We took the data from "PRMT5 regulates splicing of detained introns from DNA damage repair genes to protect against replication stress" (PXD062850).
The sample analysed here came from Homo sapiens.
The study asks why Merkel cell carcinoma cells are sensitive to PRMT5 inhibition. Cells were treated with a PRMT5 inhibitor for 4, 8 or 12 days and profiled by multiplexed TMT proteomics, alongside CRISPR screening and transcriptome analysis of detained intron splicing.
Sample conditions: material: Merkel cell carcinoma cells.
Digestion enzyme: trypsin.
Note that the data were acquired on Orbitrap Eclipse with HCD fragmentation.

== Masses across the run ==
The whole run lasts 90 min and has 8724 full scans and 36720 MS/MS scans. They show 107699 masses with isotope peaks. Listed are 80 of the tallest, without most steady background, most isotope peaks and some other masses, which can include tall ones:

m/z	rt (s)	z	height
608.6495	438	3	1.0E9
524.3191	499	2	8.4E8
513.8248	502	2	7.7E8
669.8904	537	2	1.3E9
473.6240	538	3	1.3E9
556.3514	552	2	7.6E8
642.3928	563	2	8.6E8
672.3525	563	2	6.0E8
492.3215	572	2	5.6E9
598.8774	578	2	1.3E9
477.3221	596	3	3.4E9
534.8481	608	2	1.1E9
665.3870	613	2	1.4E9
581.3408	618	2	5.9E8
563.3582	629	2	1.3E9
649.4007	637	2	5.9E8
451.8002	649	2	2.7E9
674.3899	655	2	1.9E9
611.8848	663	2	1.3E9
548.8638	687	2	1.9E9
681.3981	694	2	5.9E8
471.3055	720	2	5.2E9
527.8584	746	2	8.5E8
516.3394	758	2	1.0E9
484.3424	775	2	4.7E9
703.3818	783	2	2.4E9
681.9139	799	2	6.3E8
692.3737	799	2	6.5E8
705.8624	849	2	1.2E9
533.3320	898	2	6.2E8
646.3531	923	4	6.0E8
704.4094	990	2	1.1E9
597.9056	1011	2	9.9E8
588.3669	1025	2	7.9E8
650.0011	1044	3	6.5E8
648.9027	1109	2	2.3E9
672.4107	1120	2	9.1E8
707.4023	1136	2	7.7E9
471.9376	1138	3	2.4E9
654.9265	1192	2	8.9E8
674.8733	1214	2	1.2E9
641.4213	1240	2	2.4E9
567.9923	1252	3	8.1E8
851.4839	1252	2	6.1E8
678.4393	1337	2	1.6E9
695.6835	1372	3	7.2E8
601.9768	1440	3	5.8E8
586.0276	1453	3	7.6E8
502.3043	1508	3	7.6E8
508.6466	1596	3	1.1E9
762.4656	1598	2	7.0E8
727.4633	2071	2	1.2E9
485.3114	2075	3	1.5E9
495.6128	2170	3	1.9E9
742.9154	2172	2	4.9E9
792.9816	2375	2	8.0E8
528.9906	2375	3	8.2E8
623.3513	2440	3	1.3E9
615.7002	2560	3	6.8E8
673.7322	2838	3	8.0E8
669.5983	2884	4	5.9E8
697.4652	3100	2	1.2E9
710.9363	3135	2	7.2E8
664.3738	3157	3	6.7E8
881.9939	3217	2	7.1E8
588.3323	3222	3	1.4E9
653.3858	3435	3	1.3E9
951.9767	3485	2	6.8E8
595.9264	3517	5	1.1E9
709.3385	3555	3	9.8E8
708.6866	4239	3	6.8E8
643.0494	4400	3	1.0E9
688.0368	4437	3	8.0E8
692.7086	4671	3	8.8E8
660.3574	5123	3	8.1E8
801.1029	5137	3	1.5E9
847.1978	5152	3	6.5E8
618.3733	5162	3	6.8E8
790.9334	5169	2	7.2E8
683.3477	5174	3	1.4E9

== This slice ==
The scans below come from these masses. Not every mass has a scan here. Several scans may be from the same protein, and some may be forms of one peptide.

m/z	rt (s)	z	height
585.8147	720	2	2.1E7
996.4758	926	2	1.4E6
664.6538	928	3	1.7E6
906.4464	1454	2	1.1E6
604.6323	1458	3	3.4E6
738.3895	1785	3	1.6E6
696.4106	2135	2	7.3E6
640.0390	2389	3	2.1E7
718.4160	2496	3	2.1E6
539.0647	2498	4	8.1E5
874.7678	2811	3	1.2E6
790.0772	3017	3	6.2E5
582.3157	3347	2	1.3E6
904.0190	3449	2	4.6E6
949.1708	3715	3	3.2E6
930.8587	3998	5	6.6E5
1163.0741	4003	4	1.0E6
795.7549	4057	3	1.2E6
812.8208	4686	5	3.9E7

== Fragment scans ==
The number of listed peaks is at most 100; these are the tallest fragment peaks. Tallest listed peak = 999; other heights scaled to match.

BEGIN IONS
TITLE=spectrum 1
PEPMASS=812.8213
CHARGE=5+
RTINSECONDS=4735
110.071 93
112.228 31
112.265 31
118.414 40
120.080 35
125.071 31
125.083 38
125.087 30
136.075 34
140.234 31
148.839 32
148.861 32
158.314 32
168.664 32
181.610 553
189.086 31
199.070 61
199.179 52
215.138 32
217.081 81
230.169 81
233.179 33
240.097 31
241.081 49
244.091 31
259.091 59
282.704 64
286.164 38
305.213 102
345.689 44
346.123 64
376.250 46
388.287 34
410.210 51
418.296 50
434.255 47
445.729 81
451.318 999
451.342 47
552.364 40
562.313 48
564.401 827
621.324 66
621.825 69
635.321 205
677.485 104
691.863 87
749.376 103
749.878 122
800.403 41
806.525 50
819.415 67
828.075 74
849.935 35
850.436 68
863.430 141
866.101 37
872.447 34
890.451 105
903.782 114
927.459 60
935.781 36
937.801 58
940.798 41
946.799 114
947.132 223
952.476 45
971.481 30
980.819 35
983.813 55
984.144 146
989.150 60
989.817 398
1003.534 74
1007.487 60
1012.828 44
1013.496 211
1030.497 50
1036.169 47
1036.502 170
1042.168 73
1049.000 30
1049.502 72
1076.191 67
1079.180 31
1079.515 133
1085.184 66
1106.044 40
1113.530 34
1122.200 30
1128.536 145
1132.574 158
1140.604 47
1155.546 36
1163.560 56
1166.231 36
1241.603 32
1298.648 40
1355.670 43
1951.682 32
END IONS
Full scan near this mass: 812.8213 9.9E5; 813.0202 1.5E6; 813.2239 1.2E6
Call: unassigned

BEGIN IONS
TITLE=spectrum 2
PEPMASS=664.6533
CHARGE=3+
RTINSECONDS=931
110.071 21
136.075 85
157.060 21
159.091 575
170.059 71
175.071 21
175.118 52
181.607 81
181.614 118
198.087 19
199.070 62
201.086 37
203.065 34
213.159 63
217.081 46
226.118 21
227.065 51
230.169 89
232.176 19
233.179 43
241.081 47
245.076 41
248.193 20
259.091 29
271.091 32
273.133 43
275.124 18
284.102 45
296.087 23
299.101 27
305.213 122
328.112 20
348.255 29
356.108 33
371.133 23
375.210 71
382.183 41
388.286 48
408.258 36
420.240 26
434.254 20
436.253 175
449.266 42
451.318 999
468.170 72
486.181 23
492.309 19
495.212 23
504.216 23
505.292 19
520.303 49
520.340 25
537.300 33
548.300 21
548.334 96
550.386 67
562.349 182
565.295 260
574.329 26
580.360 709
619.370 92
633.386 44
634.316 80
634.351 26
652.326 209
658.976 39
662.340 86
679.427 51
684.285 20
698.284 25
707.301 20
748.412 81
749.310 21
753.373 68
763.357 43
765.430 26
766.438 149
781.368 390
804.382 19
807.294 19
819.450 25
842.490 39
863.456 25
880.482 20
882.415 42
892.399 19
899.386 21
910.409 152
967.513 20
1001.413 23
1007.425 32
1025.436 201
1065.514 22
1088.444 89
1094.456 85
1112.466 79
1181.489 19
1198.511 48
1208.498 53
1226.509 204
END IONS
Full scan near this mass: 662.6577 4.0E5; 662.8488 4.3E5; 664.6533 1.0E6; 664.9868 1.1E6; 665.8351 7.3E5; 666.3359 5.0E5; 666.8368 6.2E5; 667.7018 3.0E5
Call: (+304.21)-MESEEDSNWEK(+304.21) [99%]
Source protein: Golgi phosphoprotein 3-like (GOLPH3L, Q9H4A5)
Peak assignments: [(159.091, "immonium W"), (175.071, "internal DS-CO"), (199.070, "internal ES-H2O"), (203.065, "internal DS"), (217.081, "internal ES"), (227.065, "internal ED-H2O"), (241.081, "internal EE-H2O"), (245.076, "internal ED"), (259.091, "internal EE"), (305.213, "whole tag"), (375.210, "y3-NH3^2+"), (408.258, "a1"), (436.253, "b1"), (451.318, "y1"), (537.300, "a2"), (562.349, "y2-H2O"), (565.295, "b2"), (580.360, "y2"), (634.316, "b3-H2O"), (652.326, "b3"), (658.976, "precursor-NH3^3+"), (753.373, "a4"), (763.357, "b4-H2O"), (766.438, "y3"), (781.368, "b4"), (863.456, "y4-NH3"), (880.482, "y4"), (882.415, "a5"), (892.399, "b5-H2O"), (910.409, "b5"), (967.513, "y5"), (1007.425, "b6-H2O"), (1025.436, "b6"), (1065.514, "y6-NH3"), (1094.456, "b7-H2O"), (1112.466, "b7"), (1198.511, "a8"), (1208.498, "b8-H2O"), (1226.509, "b8")]

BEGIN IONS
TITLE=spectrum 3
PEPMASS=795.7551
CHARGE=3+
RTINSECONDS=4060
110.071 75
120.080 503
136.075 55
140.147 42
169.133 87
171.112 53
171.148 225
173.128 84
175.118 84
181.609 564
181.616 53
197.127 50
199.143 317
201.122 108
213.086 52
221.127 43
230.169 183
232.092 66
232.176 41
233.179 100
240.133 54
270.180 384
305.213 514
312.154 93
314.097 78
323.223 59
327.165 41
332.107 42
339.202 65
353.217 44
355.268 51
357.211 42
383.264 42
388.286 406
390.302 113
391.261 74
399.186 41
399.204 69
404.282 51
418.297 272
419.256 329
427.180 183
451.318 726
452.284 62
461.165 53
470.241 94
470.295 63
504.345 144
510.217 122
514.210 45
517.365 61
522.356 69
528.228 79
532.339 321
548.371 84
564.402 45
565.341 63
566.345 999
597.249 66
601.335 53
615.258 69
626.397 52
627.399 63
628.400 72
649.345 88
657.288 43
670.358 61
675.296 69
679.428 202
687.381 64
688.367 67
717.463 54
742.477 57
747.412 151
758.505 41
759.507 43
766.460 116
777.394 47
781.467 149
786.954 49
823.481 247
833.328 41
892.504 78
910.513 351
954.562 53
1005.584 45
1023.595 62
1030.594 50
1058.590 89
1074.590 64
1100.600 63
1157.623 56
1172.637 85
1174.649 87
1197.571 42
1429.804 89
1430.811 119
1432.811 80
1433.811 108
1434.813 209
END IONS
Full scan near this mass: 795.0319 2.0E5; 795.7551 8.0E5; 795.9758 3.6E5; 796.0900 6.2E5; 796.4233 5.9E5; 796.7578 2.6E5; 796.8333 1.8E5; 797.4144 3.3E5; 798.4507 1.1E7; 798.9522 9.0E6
Call: VVALSMSPVDDTFISGSLDK(+304.21) [99%]
Source protein: WD repeat-containing protein 82 (WDR82, Q6UXN9)
Peak assignments: [(120.080, "immonium F"), (171.148, "a2"), (199.143, "b2"), (232.092, "internal SGS"), (270.180, "b3"), (305.213, "whole tag"), (312.154, "internal PVD"), (314.097, "internal DDT-H2O"), (332.107, "internal DDT"), (355.268, "a4"), (383.264, "b4"), (399.186, "internal SPVD"), (427.180, "internal PVDD"), (451.318, "y1"), (452.284, "b5-H2O"), (470.295, "b5"), (528.228, "internal PVDDT"), (566.345, "y2"), (601.335, "b6"), (670.358, "b7-H2O"), (675.296, "internal PVDDTF"), (679.428, "y3"), (688.367, "b7"), (766.460, "y4"), (823.481, "y5"), (892.504, "y6-H2O"), (910.513, "y6"), (1005.584, "y7-H2O"), (1023.595, "y7"), (1197.571, "b12-H2O")]

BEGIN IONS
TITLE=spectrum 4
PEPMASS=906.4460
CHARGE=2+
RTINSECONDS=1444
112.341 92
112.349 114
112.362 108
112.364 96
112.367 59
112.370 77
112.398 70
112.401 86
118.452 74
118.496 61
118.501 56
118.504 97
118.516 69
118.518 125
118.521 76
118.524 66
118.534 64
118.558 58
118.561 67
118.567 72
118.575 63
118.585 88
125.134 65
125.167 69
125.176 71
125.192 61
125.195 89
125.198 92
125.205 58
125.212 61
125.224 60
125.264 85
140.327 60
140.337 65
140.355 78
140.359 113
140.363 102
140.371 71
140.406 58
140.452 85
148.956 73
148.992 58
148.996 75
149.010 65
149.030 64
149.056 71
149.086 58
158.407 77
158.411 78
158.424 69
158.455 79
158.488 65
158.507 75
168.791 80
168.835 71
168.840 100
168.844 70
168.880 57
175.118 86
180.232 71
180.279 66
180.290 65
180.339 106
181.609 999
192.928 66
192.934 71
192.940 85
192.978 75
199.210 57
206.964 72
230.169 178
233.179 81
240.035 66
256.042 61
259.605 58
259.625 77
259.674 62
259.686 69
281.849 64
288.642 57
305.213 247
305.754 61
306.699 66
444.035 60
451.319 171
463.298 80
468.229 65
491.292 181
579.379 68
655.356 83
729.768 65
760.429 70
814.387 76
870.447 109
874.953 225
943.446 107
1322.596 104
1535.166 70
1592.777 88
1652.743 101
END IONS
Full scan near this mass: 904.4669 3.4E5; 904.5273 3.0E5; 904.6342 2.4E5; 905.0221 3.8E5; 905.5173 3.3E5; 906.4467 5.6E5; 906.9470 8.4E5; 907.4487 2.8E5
Call: (+304.21)-WYC(+57.02)QMC(+57.02)QK(+304.21) [90%]
Source protein: DNA/RNA-binding protein KIN17 (KIN, O60870)
Peak assignments: [(305.213, "whole tag"), (451.319, "y1"), (463.298, "a1"), (491.292, "b1"), (579.379, "y2"), (814.387, "b3"), (870.447, "y4")]

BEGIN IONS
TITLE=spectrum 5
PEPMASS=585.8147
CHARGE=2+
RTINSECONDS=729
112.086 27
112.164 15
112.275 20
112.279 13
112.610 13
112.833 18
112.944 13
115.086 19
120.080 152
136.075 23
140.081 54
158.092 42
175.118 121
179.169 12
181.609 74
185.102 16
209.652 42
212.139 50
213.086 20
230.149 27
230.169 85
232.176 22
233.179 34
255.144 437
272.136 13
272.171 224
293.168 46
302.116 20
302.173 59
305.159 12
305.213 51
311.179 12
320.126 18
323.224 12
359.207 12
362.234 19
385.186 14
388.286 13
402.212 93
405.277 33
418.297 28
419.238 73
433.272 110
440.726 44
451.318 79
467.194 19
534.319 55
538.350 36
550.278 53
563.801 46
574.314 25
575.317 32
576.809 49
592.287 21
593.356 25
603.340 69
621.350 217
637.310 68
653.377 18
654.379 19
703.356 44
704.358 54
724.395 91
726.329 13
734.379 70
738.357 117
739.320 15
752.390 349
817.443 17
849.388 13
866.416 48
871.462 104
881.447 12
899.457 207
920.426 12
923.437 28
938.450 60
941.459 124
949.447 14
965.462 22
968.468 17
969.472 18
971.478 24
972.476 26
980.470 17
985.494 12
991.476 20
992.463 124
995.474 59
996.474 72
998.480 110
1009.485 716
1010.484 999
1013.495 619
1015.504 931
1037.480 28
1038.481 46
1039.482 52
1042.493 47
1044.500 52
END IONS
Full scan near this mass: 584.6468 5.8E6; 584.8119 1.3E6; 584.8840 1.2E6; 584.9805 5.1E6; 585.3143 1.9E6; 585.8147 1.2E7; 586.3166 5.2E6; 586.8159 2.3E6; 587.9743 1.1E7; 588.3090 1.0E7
Call: (+304.21)-QTSMFPR [99%]
Source protein: Aspartate--tRNA ligase, cytoplasmic (DARS1, P14868)
Peak assignments: [(112.086, "immonium R-NH3"), (120.080, "immonium F"), (158.092, "y1-NH3"), (175.118, "y1"), (255.144, "y2-NH3"), (272.171, "y2"), (302.116, "internal TSM-H2O"), (305.213, "whole tag"), (320.126, "internal TSM"), (402.212, "y3-NH3"), (405.277, "a1"), (419.238, "y3"), (433.272, "b1"), (467.194, "internal TSMF"), (534.319, "b2"), (550.278, "y4"), (576.809, "precursor-H2O^2+"), (593.356, "a3"), (603.340, "b3-H2O"), (621.350, "b3"), (637.310, "y5"), (724.395, "a4"), (734.379, "b4-H2O"), (738.357, "y6"), (752.390, "b4"), (871.462, "a5"), (881.447, "b5-H2O"), (899.457, "b5")]

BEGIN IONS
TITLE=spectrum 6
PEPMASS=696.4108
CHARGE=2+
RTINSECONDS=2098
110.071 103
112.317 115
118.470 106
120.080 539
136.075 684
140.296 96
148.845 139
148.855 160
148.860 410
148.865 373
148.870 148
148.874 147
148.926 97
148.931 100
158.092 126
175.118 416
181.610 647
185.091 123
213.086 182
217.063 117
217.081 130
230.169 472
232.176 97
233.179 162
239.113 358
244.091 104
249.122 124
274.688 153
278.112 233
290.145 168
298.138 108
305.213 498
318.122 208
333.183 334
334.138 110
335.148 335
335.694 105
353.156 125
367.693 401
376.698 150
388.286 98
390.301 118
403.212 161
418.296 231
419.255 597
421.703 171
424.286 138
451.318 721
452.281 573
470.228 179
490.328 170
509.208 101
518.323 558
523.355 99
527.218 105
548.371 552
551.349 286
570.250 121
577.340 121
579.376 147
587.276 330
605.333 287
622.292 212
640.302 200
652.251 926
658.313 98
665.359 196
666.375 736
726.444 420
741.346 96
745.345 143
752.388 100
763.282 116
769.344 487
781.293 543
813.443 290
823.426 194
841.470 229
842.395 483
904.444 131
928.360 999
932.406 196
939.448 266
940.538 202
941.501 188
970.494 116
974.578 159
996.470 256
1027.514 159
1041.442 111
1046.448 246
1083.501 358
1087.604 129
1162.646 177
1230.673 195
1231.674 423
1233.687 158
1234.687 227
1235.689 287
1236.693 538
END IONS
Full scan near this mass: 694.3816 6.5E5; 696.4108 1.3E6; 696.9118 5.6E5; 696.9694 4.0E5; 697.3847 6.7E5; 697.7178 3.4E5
Call: no reliable match

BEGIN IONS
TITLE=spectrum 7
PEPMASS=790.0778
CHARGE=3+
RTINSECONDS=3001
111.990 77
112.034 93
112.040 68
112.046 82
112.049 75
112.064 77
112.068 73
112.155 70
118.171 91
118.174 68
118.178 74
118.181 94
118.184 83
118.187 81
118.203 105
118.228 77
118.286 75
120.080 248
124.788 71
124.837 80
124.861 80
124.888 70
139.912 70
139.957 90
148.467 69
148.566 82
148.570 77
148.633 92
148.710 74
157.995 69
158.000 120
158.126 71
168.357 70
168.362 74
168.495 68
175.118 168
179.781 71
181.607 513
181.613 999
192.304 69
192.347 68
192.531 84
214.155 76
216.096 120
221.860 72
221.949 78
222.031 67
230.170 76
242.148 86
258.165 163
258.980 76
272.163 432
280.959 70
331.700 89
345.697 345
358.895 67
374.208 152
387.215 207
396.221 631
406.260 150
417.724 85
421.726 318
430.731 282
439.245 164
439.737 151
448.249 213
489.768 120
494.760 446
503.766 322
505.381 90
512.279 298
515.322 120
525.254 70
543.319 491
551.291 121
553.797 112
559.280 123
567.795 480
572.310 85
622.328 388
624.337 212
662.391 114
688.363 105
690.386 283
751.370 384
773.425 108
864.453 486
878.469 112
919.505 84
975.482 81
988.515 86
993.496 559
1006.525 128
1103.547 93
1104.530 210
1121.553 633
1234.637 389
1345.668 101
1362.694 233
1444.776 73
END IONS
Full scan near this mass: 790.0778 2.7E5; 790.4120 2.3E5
Call: (+304.21)-THFTSQQLQELEATFQR [99%]
Source protein: Pituitary homeobox 1 (PITX1, P78337) (or a close relative)
Peak assignments: [(120.080, "immonium F"), (175.118, "y1"), (214.155, "internal QL-CO"), (216.096, "internal SQ"), (242.148, "internal QL"), (272.163, "b2^2+"), (345.697, "b3^2+"), (387.215, "b4-H2O^2+"), (396.221, "b4^2+"), (406.260, "b1"), (430.731, "b5-H2O^2+"), (439.737, "b5^2+"), (494.760, "b6-H2O^2+"), (503.766, "b6^2+"), (515.322, "a2"), (543.319, "b2"), (551.291, "y4"), (559.280, "b7-NH3^2+"), (567.795, "b7^2+"), (622.328, "y5"), (624.337, "b8^2+"), (662.391, "a3"), (688.363, "b9^2+"), (690.386, "b3"), (751.370, "y6"), (773.425, "b4-H2O"), (864.453, "y7"), (878.469, "b5"), (975.482, "y8-H2O"), (988.515, "b6-H2O"), (993.496, "y8"), (1006.525, "b6"), (1103.547, "y9-H2O"), (1104.530, "y9-NH3"), (1121.553, "y9"), (1234.637, "y10"), (1345.668, "y11-NH3"), (1362.694, "y11")]

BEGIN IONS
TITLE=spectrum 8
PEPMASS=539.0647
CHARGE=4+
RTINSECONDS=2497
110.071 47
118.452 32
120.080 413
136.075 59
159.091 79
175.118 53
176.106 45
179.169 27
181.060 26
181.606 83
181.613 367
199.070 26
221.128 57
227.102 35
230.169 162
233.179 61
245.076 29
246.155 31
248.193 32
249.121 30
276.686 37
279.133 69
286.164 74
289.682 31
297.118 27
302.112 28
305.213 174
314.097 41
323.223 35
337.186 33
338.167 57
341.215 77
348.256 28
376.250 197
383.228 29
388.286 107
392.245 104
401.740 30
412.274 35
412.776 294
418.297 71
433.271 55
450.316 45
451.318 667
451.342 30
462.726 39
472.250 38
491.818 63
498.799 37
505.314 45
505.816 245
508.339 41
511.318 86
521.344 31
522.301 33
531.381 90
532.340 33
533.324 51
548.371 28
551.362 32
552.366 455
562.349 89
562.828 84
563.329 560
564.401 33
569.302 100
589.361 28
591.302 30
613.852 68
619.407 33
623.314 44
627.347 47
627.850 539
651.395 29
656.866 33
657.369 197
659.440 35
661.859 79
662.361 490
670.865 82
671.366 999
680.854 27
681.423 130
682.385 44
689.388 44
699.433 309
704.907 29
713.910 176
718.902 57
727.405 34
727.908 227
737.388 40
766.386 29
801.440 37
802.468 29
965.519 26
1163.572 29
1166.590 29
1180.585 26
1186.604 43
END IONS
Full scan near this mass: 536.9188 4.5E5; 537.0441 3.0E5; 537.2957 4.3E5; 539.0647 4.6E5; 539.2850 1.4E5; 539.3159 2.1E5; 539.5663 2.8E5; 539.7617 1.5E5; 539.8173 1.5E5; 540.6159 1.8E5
Call: (+304.21)-SK(+304.21)WDESIFTK(+304.21) [99%]
Source protein: Tetraspanin-14 (TSPAN14, Q8NG11)
Peak assignments: [(120.080, "immonium F"), (159.091, "immonium W"), (221.128, "internal FT-CO"), (245.076, "internal DE"), (249.121, "internal FT"), (276.686, "y2^2+"), (302.112, "internal WD"), (305.213, "whole tag"), (341.215, "y3-H2O^2+"), (392.245, "b1"), (412.776, "b2^2+"), (451.318, "y1"), (505.816, "b3^2+"), (552.366, "y2"), (563.329, "b4^2+"), (627.850, "b5^2+"), (662.361, "b6-H2O^2+"), (671.366, "b6^2+"), (681.423, "y3-H2O"), (699.433, "y3"), (718.902, "b7-H2O^2+"), (727.908, "b7^2+"), (801.440, "b8^2+")]

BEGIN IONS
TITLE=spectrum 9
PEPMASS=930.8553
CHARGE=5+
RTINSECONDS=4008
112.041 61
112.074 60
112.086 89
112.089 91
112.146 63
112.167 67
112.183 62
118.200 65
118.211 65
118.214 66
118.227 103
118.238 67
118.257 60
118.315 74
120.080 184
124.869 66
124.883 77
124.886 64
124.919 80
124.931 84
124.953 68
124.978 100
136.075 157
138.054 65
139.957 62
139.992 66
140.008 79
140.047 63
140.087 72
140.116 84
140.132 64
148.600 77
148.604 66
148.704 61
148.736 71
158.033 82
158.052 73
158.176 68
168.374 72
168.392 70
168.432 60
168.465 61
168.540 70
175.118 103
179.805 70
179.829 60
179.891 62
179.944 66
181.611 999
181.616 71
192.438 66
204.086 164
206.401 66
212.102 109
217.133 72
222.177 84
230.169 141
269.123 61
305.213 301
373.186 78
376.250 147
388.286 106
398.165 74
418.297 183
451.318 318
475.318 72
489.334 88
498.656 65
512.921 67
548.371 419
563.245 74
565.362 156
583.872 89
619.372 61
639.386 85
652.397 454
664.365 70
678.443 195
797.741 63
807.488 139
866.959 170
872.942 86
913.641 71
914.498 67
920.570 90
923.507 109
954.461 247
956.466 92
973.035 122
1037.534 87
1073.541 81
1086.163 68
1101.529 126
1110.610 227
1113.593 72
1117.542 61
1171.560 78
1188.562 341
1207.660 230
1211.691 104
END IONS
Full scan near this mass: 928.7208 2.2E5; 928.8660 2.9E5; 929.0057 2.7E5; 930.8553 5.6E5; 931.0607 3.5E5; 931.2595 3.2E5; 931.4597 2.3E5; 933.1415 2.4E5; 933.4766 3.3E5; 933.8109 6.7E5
Call: (+304.21)-INC(+57.02)FDFSPN(+0.98)GETVISSSDDDSIVLYDC(+57.02)QEGK(+304.21)PK(+304.21) [90%]
Source protein: WD repeat-containing protein 82 (WDR82, Q6UXN9)
Peak assignments: [(120.080, "immonium F"), (136.075, "immonium Y"), (305.213, "whole tag"), (418.297, "b1"), (451.318, "y1"), (548.371, "y2"), (583.872, "y5^2+"), (619.372, "internal EGK(+304.21)"), (639.386, "y6-NH3^2+"), (866.959, "y9^2+"), (914.498, "y10-H2O^2+"), (923.507, "y10^2+"), (954.461, "b5"), (973.035, "y11^2+"), (1073.541, "a6"), (1101.529, "b6"), (1188.562, "b7")]

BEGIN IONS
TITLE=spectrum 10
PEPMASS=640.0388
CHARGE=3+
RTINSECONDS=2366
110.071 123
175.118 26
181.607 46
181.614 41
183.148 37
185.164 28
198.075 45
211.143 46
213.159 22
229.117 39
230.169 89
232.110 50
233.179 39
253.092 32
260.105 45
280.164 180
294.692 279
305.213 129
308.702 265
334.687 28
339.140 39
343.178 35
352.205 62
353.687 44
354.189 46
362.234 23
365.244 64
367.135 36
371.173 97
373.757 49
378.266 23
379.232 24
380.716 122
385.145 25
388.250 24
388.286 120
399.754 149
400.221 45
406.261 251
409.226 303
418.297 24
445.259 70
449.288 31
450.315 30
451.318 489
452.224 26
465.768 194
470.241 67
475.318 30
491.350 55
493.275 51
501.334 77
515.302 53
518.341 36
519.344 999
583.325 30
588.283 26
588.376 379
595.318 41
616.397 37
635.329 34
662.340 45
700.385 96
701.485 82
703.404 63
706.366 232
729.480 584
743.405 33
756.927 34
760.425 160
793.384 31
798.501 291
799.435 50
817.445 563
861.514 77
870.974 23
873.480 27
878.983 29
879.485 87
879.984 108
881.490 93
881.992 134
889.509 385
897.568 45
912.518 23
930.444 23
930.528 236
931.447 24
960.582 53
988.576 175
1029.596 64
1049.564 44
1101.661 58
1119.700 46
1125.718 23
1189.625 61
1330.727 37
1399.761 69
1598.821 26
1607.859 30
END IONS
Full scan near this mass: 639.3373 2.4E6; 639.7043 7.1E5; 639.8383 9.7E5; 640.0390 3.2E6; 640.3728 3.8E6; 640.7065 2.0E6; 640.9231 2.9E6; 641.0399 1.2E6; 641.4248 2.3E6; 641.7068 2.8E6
Call: (+304.21)-TLPLC(+57.02)VIGGDHK(+304.21) [99%]
Source protein: Nucleoporin Nup37 (NUP37, Q8NFH4)
Peak assignments: [(110.071, "immonium H"), (183.148, "internal LP-CO"), (185.164, "internal VI-CO"), (211.143, "internal LP"), (213.159, "internal VI"), (232.110, "internal C(+57.02)V-CO"), (253.092, "internal DH"), (260.105, "internal C(+57.02)V"), (294.692, "y2^2+"), (305.213, "whole tag"), (352.205, "y3^2+"), (367.135, "internal GGDH"), (371.173, "internal PLC(+57.02)"), (378.266, "a1"), (380.716, "y4^2+"), (400.221, "y5-H2O^2+"), (406.261, "b1"), (409.226, "y5^2+"), (451.318, "y1"), (465.768, "y6^2+"), (470.241, "internal PLC(+57.02)V"), (491.350, "a2"), (501.334, "b2-H2O"), (515.302, "y7^2+"), (519.344, "b2"), (583.325, "internal PLC(+57.02)VI"), (588.376, "y2"), (595.318, "y8^2+"), (616.397, "b3"), (700.385, "y10^2+"), (701.485, "a4"), (703.404, "y3"), (729.480, "b4"), (756.927, "y11^2+"), (760.425, "y4"), (799.435, "y5-H2O"), (817.445, "y5"), (861.514, "a5"), (889.509, "b5"), (912.518, "y6-H2O"), (930.528, "y6"), (960.582, "a6"), (988.576, "b6"), (1029.596, "y7"), (1101.661, "b7"), (1189.625, "y8"), (1330.727, "b10"), (1399.761, "y10")]

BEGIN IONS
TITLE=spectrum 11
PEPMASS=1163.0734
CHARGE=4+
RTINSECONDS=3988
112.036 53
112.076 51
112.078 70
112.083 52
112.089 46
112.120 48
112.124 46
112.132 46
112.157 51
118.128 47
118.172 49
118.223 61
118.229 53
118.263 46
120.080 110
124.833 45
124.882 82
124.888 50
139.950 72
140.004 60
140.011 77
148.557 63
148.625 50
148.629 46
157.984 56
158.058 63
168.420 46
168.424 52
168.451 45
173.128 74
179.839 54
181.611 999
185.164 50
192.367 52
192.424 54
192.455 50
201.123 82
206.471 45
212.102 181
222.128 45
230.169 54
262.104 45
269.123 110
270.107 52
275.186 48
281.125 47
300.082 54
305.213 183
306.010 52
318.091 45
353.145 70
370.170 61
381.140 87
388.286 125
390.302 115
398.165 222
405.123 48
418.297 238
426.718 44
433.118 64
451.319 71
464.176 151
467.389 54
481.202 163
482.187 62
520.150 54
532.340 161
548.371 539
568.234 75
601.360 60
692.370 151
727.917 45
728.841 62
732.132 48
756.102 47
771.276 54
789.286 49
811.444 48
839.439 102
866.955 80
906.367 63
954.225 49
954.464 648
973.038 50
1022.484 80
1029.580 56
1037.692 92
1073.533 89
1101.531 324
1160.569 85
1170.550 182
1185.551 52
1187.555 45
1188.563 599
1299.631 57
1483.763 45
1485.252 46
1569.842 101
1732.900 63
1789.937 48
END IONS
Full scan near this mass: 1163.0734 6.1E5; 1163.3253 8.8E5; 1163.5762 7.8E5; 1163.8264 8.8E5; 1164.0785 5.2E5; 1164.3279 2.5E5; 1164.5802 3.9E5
Relative to scan 9, this peptide measures about 0.98 Da lighter. The peaks in common include scan 9's b1, b5, b6, b7, y1, y2, y9^2+ and y11^2+.
Call: (+304.21)-INC(+57.02)FDFSPNGETVISSSDDDSIVLYDC(+57.02)QEGK(+304.21)PK(+304.21) [90%]
Source protein: WD repeat-containing protein 82 (WDR82, Q6UXN9)
Peak assignments: [(120.080, "immonium F"), (262.104, "internal SSS"), (269.123, "internal PNG"), (300.082, "internal SDD-H2O"), (305.213, "whole tag"), (318.091, "internal SDD"), (390.302, "a1"), (398.165, "internal PNGE"), (405.123, "internal SSDD"), (418.297, "b1"), (433.118, "internal SDDD"), (451.319, "y1"), (532.340, "b2"), (548.371, "y2"), (692.370, "b3"), (727.917, "y7^2+"), (811.444, "a4"), (839.439, "b4"), (866.955, "y9^2+"), (954.464, "b5"), (973.038, "y11^2+"), (1029.580, "y12^2+"), (1037.692, "y4"), (1073.533, "a6"), (1101.531, "b6"), (1160.569, "a7"), (1170.550, "b7-H2O"), (1188.563, "b7"), (1569.842, "y8"), (1732.900, "y9")]

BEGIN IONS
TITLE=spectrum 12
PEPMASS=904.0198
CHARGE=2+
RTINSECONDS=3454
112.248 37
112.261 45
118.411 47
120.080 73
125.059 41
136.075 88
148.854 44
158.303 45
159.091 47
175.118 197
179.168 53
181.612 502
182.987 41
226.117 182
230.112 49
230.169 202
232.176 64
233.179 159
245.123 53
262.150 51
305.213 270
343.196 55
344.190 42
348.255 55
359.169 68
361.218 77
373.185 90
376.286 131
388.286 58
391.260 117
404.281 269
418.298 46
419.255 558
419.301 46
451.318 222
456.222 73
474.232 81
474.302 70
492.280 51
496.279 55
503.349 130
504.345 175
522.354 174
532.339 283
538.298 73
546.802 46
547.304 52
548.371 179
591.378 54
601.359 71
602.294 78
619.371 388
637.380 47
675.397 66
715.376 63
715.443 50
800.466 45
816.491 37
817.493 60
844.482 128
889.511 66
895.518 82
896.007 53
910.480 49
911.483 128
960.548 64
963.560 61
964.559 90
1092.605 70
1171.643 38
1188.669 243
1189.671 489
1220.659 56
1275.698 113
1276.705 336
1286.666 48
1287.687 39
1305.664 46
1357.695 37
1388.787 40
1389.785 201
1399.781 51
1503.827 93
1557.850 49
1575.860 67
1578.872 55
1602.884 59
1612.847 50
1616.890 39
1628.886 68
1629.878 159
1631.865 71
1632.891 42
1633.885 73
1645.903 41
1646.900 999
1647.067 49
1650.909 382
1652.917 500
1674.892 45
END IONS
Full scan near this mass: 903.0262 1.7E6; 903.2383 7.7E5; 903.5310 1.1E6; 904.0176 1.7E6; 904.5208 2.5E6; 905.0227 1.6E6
Call: no confident match

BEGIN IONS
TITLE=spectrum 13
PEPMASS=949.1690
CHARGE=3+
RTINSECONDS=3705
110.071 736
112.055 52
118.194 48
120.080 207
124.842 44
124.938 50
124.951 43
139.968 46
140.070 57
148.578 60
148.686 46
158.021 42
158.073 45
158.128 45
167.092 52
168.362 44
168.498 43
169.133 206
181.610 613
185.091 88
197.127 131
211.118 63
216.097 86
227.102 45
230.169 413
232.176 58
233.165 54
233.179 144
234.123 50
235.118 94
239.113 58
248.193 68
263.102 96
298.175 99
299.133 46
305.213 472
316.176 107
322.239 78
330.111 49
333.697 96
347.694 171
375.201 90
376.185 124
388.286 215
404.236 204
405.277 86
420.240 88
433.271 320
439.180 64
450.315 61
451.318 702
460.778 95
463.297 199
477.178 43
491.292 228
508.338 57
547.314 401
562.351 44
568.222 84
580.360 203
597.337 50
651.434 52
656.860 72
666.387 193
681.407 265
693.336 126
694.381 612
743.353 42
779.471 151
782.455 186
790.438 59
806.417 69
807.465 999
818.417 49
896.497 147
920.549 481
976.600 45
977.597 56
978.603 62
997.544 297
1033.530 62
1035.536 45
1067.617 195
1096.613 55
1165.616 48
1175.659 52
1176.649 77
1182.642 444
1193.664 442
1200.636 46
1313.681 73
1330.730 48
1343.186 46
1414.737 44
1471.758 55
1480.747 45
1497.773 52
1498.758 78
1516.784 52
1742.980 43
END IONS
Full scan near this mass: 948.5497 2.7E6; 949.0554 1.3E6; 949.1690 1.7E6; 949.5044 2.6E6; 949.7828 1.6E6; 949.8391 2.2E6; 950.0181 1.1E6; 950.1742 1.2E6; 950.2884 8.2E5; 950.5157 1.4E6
Call: (+304.21)-QNFLLFDMTTHPVTNTTEK(+304.21) [99%]
Source protein: Golgi phosphoprotein 3-like (GOLPH3L, Q9H4A5)
Peak assignments: [(110.071, "immonium H"), (120.080, "immonium F"), (169.133, "internal PV-CO"), (197.127, "internal PV"), (211.118, "internal TH-CO"), (216.097, "internal TN"), (235.118, "internal HP"), (239.113, "internal TH"), (263.102, "internal FD"), (298.175, "internal PVT"), (305.213, "whole tag"), (375.201, "internal NFL"), (376.185, "internal LFD"), (405.277, "a1"), (433.271, "b1"), (451.318, "y1"), (547.314, "b2"), (562.351, "y2-H2O"), (580.360, "y2"), (597.337, "y8^2+"), (656.860, "y9-H2O^2+"), (666.387, "a3"), (681.407, "y3"), (694.381, "b3"), (779.471, "a4"), (782.455, "y4"), (790.438, "b4-NH3"), (807.465, "b4"), (896.497, "y5"), (920.549, "b5"), (997.544, "y6"), (1067.617, "b6"), (1096.613, "y7"), (1165.616, "b7-NH3"), (1175.659, "y8-H2O"), (1176.649, "y8-NH3"), (1182.642, "b7"), (1193.664, "y8"), (1313.681, "b8"), (1330.730, "y9"), (1414.737, "b9"), (1497.773, "b10-H2O"), (1498.758, "b10-NH3")]

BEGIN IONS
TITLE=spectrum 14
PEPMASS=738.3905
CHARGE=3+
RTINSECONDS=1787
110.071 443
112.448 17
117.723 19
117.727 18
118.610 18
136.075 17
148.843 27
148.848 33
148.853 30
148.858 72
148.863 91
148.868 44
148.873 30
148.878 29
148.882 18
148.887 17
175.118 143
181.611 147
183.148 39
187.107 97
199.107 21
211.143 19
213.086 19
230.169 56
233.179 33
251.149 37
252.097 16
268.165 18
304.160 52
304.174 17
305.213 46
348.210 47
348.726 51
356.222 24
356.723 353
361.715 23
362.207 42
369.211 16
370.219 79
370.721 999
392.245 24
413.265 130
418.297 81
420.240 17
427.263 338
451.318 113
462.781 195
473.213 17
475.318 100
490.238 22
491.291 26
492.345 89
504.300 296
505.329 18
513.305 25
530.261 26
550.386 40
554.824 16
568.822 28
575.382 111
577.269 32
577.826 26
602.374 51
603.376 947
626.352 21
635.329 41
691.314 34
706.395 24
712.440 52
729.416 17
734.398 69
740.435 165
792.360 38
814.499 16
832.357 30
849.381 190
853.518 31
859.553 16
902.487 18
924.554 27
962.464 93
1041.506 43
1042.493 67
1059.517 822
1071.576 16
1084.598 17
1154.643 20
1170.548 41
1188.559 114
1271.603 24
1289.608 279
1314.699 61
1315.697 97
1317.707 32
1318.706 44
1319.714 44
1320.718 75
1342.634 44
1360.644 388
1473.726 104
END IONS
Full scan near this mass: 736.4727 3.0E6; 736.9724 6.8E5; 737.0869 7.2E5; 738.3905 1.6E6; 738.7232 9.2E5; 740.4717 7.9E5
Call: (+304.21)-LGQHLATEPLGTNSWER [99%]
Source protein: Serine/arginine repetitive matrix protein 4 (SRRM4, A7MD48)
Peak assignments: [(110.071, "immonium H"), (175.118, "y1"), (183.148, "internal PL-CO"), (211.143, "internal PL"), (251.149, "internal HL"), (268.165, "internal PLG"), (304.160, "y2"), (305.213, "whole tag"), (361.715, "b4-H2O^2+"), (362.207, "b4-NH3^2+"), (369.211, "internal PLGT"), (370.721, "b4^2+"), (418.297, "b1"), (427.263, "b5^2+"), (462.781, "b6^2+"), (473.213, "y3-NH3"), (475.318, "b2"), (490.238, "y3"), (504.300, "b7-H2O^2+"), (513.305, "b7^2+"), (530.261, "y9^2+"), (568.822, "b8-H2O^2+"), (575.382, "a3"), (577.269, "y4"), (577.826, "b8^2+"), (603.376, "b3"), (626.352, "b9^2+"), (691.314, "y5"), (712.440, "a4"), (740.435, "b4"), (792.360, "y6"), (832.357, "y7-NH3"), (849.381, "y7"), (853.518, "b5"), (924.554, "b6"), (962.464, "y8"), (1041.506, "y9-H2O"), (1042.493, "y9-NH3"), (1059.517, "y9"), (1154.643, "b8"), (1170.548, "y10-H2O"), (1188.559, "y10"), (1271.603, "y11-H2O"), (1289.608, "y11"), (1342.634, "y12-H2O"), (1360.644, "y12"), (1473.726, "y13")]

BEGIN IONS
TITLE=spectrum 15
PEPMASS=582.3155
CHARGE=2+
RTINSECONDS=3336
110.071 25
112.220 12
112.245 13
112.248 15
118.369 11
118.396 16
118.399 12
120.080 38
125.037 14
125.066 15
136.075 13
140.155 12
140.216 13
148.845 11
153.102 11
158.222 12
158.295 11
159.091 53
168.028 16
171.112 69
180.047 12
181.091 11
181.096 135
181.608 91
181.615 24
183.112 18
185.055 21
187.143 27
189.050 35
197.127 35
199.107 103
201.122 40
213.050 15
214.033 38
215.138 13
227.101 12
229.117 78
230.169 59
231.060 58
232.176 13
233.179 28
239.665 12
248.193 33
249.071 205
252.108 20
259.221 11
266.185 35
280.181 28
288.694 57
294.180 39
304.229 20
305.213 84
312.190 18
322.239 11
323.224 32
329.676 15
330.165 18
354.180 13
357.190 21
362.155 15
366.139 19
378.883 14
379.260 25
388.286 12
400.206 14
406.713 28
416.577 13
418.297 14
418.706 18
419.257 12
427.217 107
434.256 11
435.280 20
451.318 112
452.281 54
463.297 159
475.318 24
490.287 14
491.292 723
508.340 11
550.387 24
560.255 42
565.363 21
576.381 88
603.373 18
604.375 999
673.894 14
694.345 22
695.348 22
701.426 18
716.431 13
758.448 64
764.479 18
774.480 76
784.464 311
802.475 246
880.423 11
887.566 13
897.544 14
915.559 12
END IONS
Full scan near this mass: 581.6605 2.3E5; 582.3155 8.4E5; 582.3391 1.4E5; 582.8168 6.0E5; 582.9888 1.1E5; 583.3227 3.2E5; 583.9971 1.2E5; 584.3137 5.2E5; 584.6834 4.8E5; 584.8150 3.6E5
Call: (+304.21)-WLPTIDD [85%]
Source protein: WD repeat-containing protein 82 (WDR82, Q6UXN9)
Peak assignments: [(159.091, "immonium W"), (171.112, "internal PT-CO"), (181.096, "internal PT-H2O"), (187.143, "internal TI-CO"), (197.127, "internal TI-H2O"), (199.107, "internal PT"), (201.122, "internal ID-CO"), (215.138, "internal TI"), (229.117, "internal ID"), (231.060, "y2-H2O"), (249.071, "y2"), (294.180, "internal LPT-H2O"), (305.213, "whole tag"), (312.190, "internal LPT"), (330.165, "internal TID"), (362.155, "y3"), (427.217, "internal PTID"), (463.297, "a1"), (491.292, "b1"), (560.255, "y5"), (576.381, "a2"), (604.375, "b2"), (701.426, "b3"), (774.480, "a4"), (784.464, "b4-H2O"), (802.475, "b4"), (887.566, "a5"), (897.544, "b5-H2O"), (915.559, "b5")]

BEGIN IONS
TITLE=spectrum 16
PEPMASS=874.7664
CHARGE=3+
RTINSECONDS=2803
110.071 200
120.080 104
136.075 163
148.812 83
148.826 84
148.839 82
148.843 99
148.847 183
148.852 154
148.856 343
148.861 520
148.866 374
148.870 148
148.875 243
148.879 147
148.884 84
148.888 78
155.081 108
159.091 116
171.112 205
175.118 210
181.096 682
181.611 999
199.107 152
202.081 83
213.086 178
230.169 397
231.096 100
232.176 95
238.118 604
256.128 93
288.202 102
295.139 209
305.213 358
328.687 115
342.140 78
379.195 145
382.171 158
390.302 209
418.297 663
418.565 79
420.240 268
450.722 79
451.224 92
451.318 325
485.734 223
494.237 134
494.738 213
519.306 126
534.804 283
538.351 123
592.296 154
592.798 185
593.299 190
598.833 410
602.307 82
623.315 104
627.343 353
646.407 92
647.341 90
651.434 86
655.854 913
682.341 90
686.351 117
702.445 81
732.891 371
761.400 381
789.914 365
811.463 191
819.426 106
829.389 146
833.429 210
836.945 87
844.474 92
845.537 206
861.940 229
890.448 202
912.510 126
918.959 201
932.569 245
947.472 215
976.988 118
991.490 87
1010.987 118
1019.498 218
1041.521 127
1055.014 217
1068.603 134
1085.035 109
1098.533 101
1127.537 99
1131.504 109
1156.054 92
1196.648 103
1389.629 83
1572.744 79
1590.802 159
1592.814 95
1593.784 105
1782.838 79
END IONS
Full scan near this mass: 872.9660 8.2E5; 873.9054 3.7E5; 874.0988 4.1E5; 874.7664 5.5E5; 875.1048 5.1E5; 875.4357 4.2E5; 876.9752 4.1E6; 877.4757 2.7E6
Call: (+304.21)-SYMAQMDQ(+0.98)ELAHTC(+57.02)ISK(+304.21) [35%] or (+304.21)-SYMAQMDQELAHTC(+57.02)ISK(+304.21) isolated at M+1 [35%]
Either deamidation, or the instrument picked a heavier isotope.
Source protein: Protein ecdysoneless homolog (ECD, O95905), if the peptide is right
Peak assignments (best match): [(110.071, "immonium H"), (136.075, "immonium Y"), (305.213, "whole tag"), (451.318, "y1"), (538.351, "y2"), (651.434, "y3"), (686.351, "b3"), (811.463, "y4"), (912.510, "y5"), (1131.504, "b7")]

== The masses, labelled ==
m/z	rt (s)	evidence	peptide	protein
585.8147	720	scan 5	(+304.21)-QTSMFPR	DARS1
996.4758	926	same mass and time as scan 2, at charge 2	(+304.21)-MESEEDSNWEK(+304.21)	GOLPH3L
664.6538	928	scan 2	(+304.21)-MESEEDSNWEK(+304.21)	GOLPH3L
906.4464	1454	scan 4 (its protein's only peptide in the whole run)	(+304.21)-WYC(+57.02)QMC(+57.02)QK(+304.21)	KIN (rests on one peptide)
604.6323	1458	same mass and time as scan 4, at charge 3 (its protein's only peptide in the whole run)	(+304.21)-WYC(+57.02)QMC(+57.02)QK(+304.21)	KIN (rests on one peptide)
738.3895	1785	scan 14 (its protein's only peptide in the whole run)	(+304.21)-LGQHLATEPLGTNSWER	SRRM4 (rests on one peptide)
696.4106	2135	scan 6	no label	-
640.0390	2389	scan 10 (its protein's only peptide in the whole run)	(+304.21)-TLPLC(+57.02)VIGGDHK(+304.21)	NUP37 (rests on one peptide)
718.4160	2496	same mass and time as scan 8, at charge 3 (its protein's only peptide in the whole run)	(+304.21)-SK(+304.21)WDESIFTK(+304.21)	TSPAN14 (rests on one peptide)
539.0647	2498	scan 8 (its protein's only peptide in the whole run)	(+304.21)-SK(+304.21)WDESIFTK(+304.21)	TSPAN14 (rests on one peptide)
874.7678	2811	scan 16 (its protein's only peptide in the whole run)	(+304.21)-SYMAQMDQ(+0.98)ELAHTC(+57.02)ISK(+304.21) (only a guess)	ECD, if the peptide is right (rests on one peptide)
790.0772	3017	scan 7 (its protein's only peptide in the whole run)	(+304.21)-THFTSQQLQELEATFQR	PITX1 (or a close relative) (rests on one peptide)
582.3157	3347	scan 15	(+304.21)-WLPTIDD	WDR82
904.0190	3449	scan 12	no label	-
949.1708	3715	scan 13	(+304.21)-QNFLLFDMTTHPVTNTTEK(+304.21)	GOLPH3L
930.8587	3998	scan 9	(+304.21)-INC(+57.02)FDFSPN(+0.98)GETVISSSDDDSIVLYDC(+57.02)QEGK(+304.21)PK(+304.21)	WDR82
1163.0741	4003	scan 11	(+304.21)-INC(+57.02)FDFSPNGETVISSSDDDSIVLYDC(+57.02)QEGK(+304.21)PK(+304.21)	WDR82
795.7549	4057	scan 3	VVALSMSPVDDTFISGSLDK(+304.21)	WDR82
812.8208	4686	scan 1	no label	-

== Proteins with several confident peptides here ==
- Scans 2 and 13: 2 peptides of Golgi phosphoprotein 3-like (GOLPH3L, Q9H4A5). These scans cover residues 21-31 and 178-196 of its 285 residues.
- Scans 3, 9, 11 and 15: 3 peptides of WD repeat-containing protein 82 (WDR82, Q6UXN9). These scans cover residues 24-56, 110-129 and 307-313 of its 313 residues.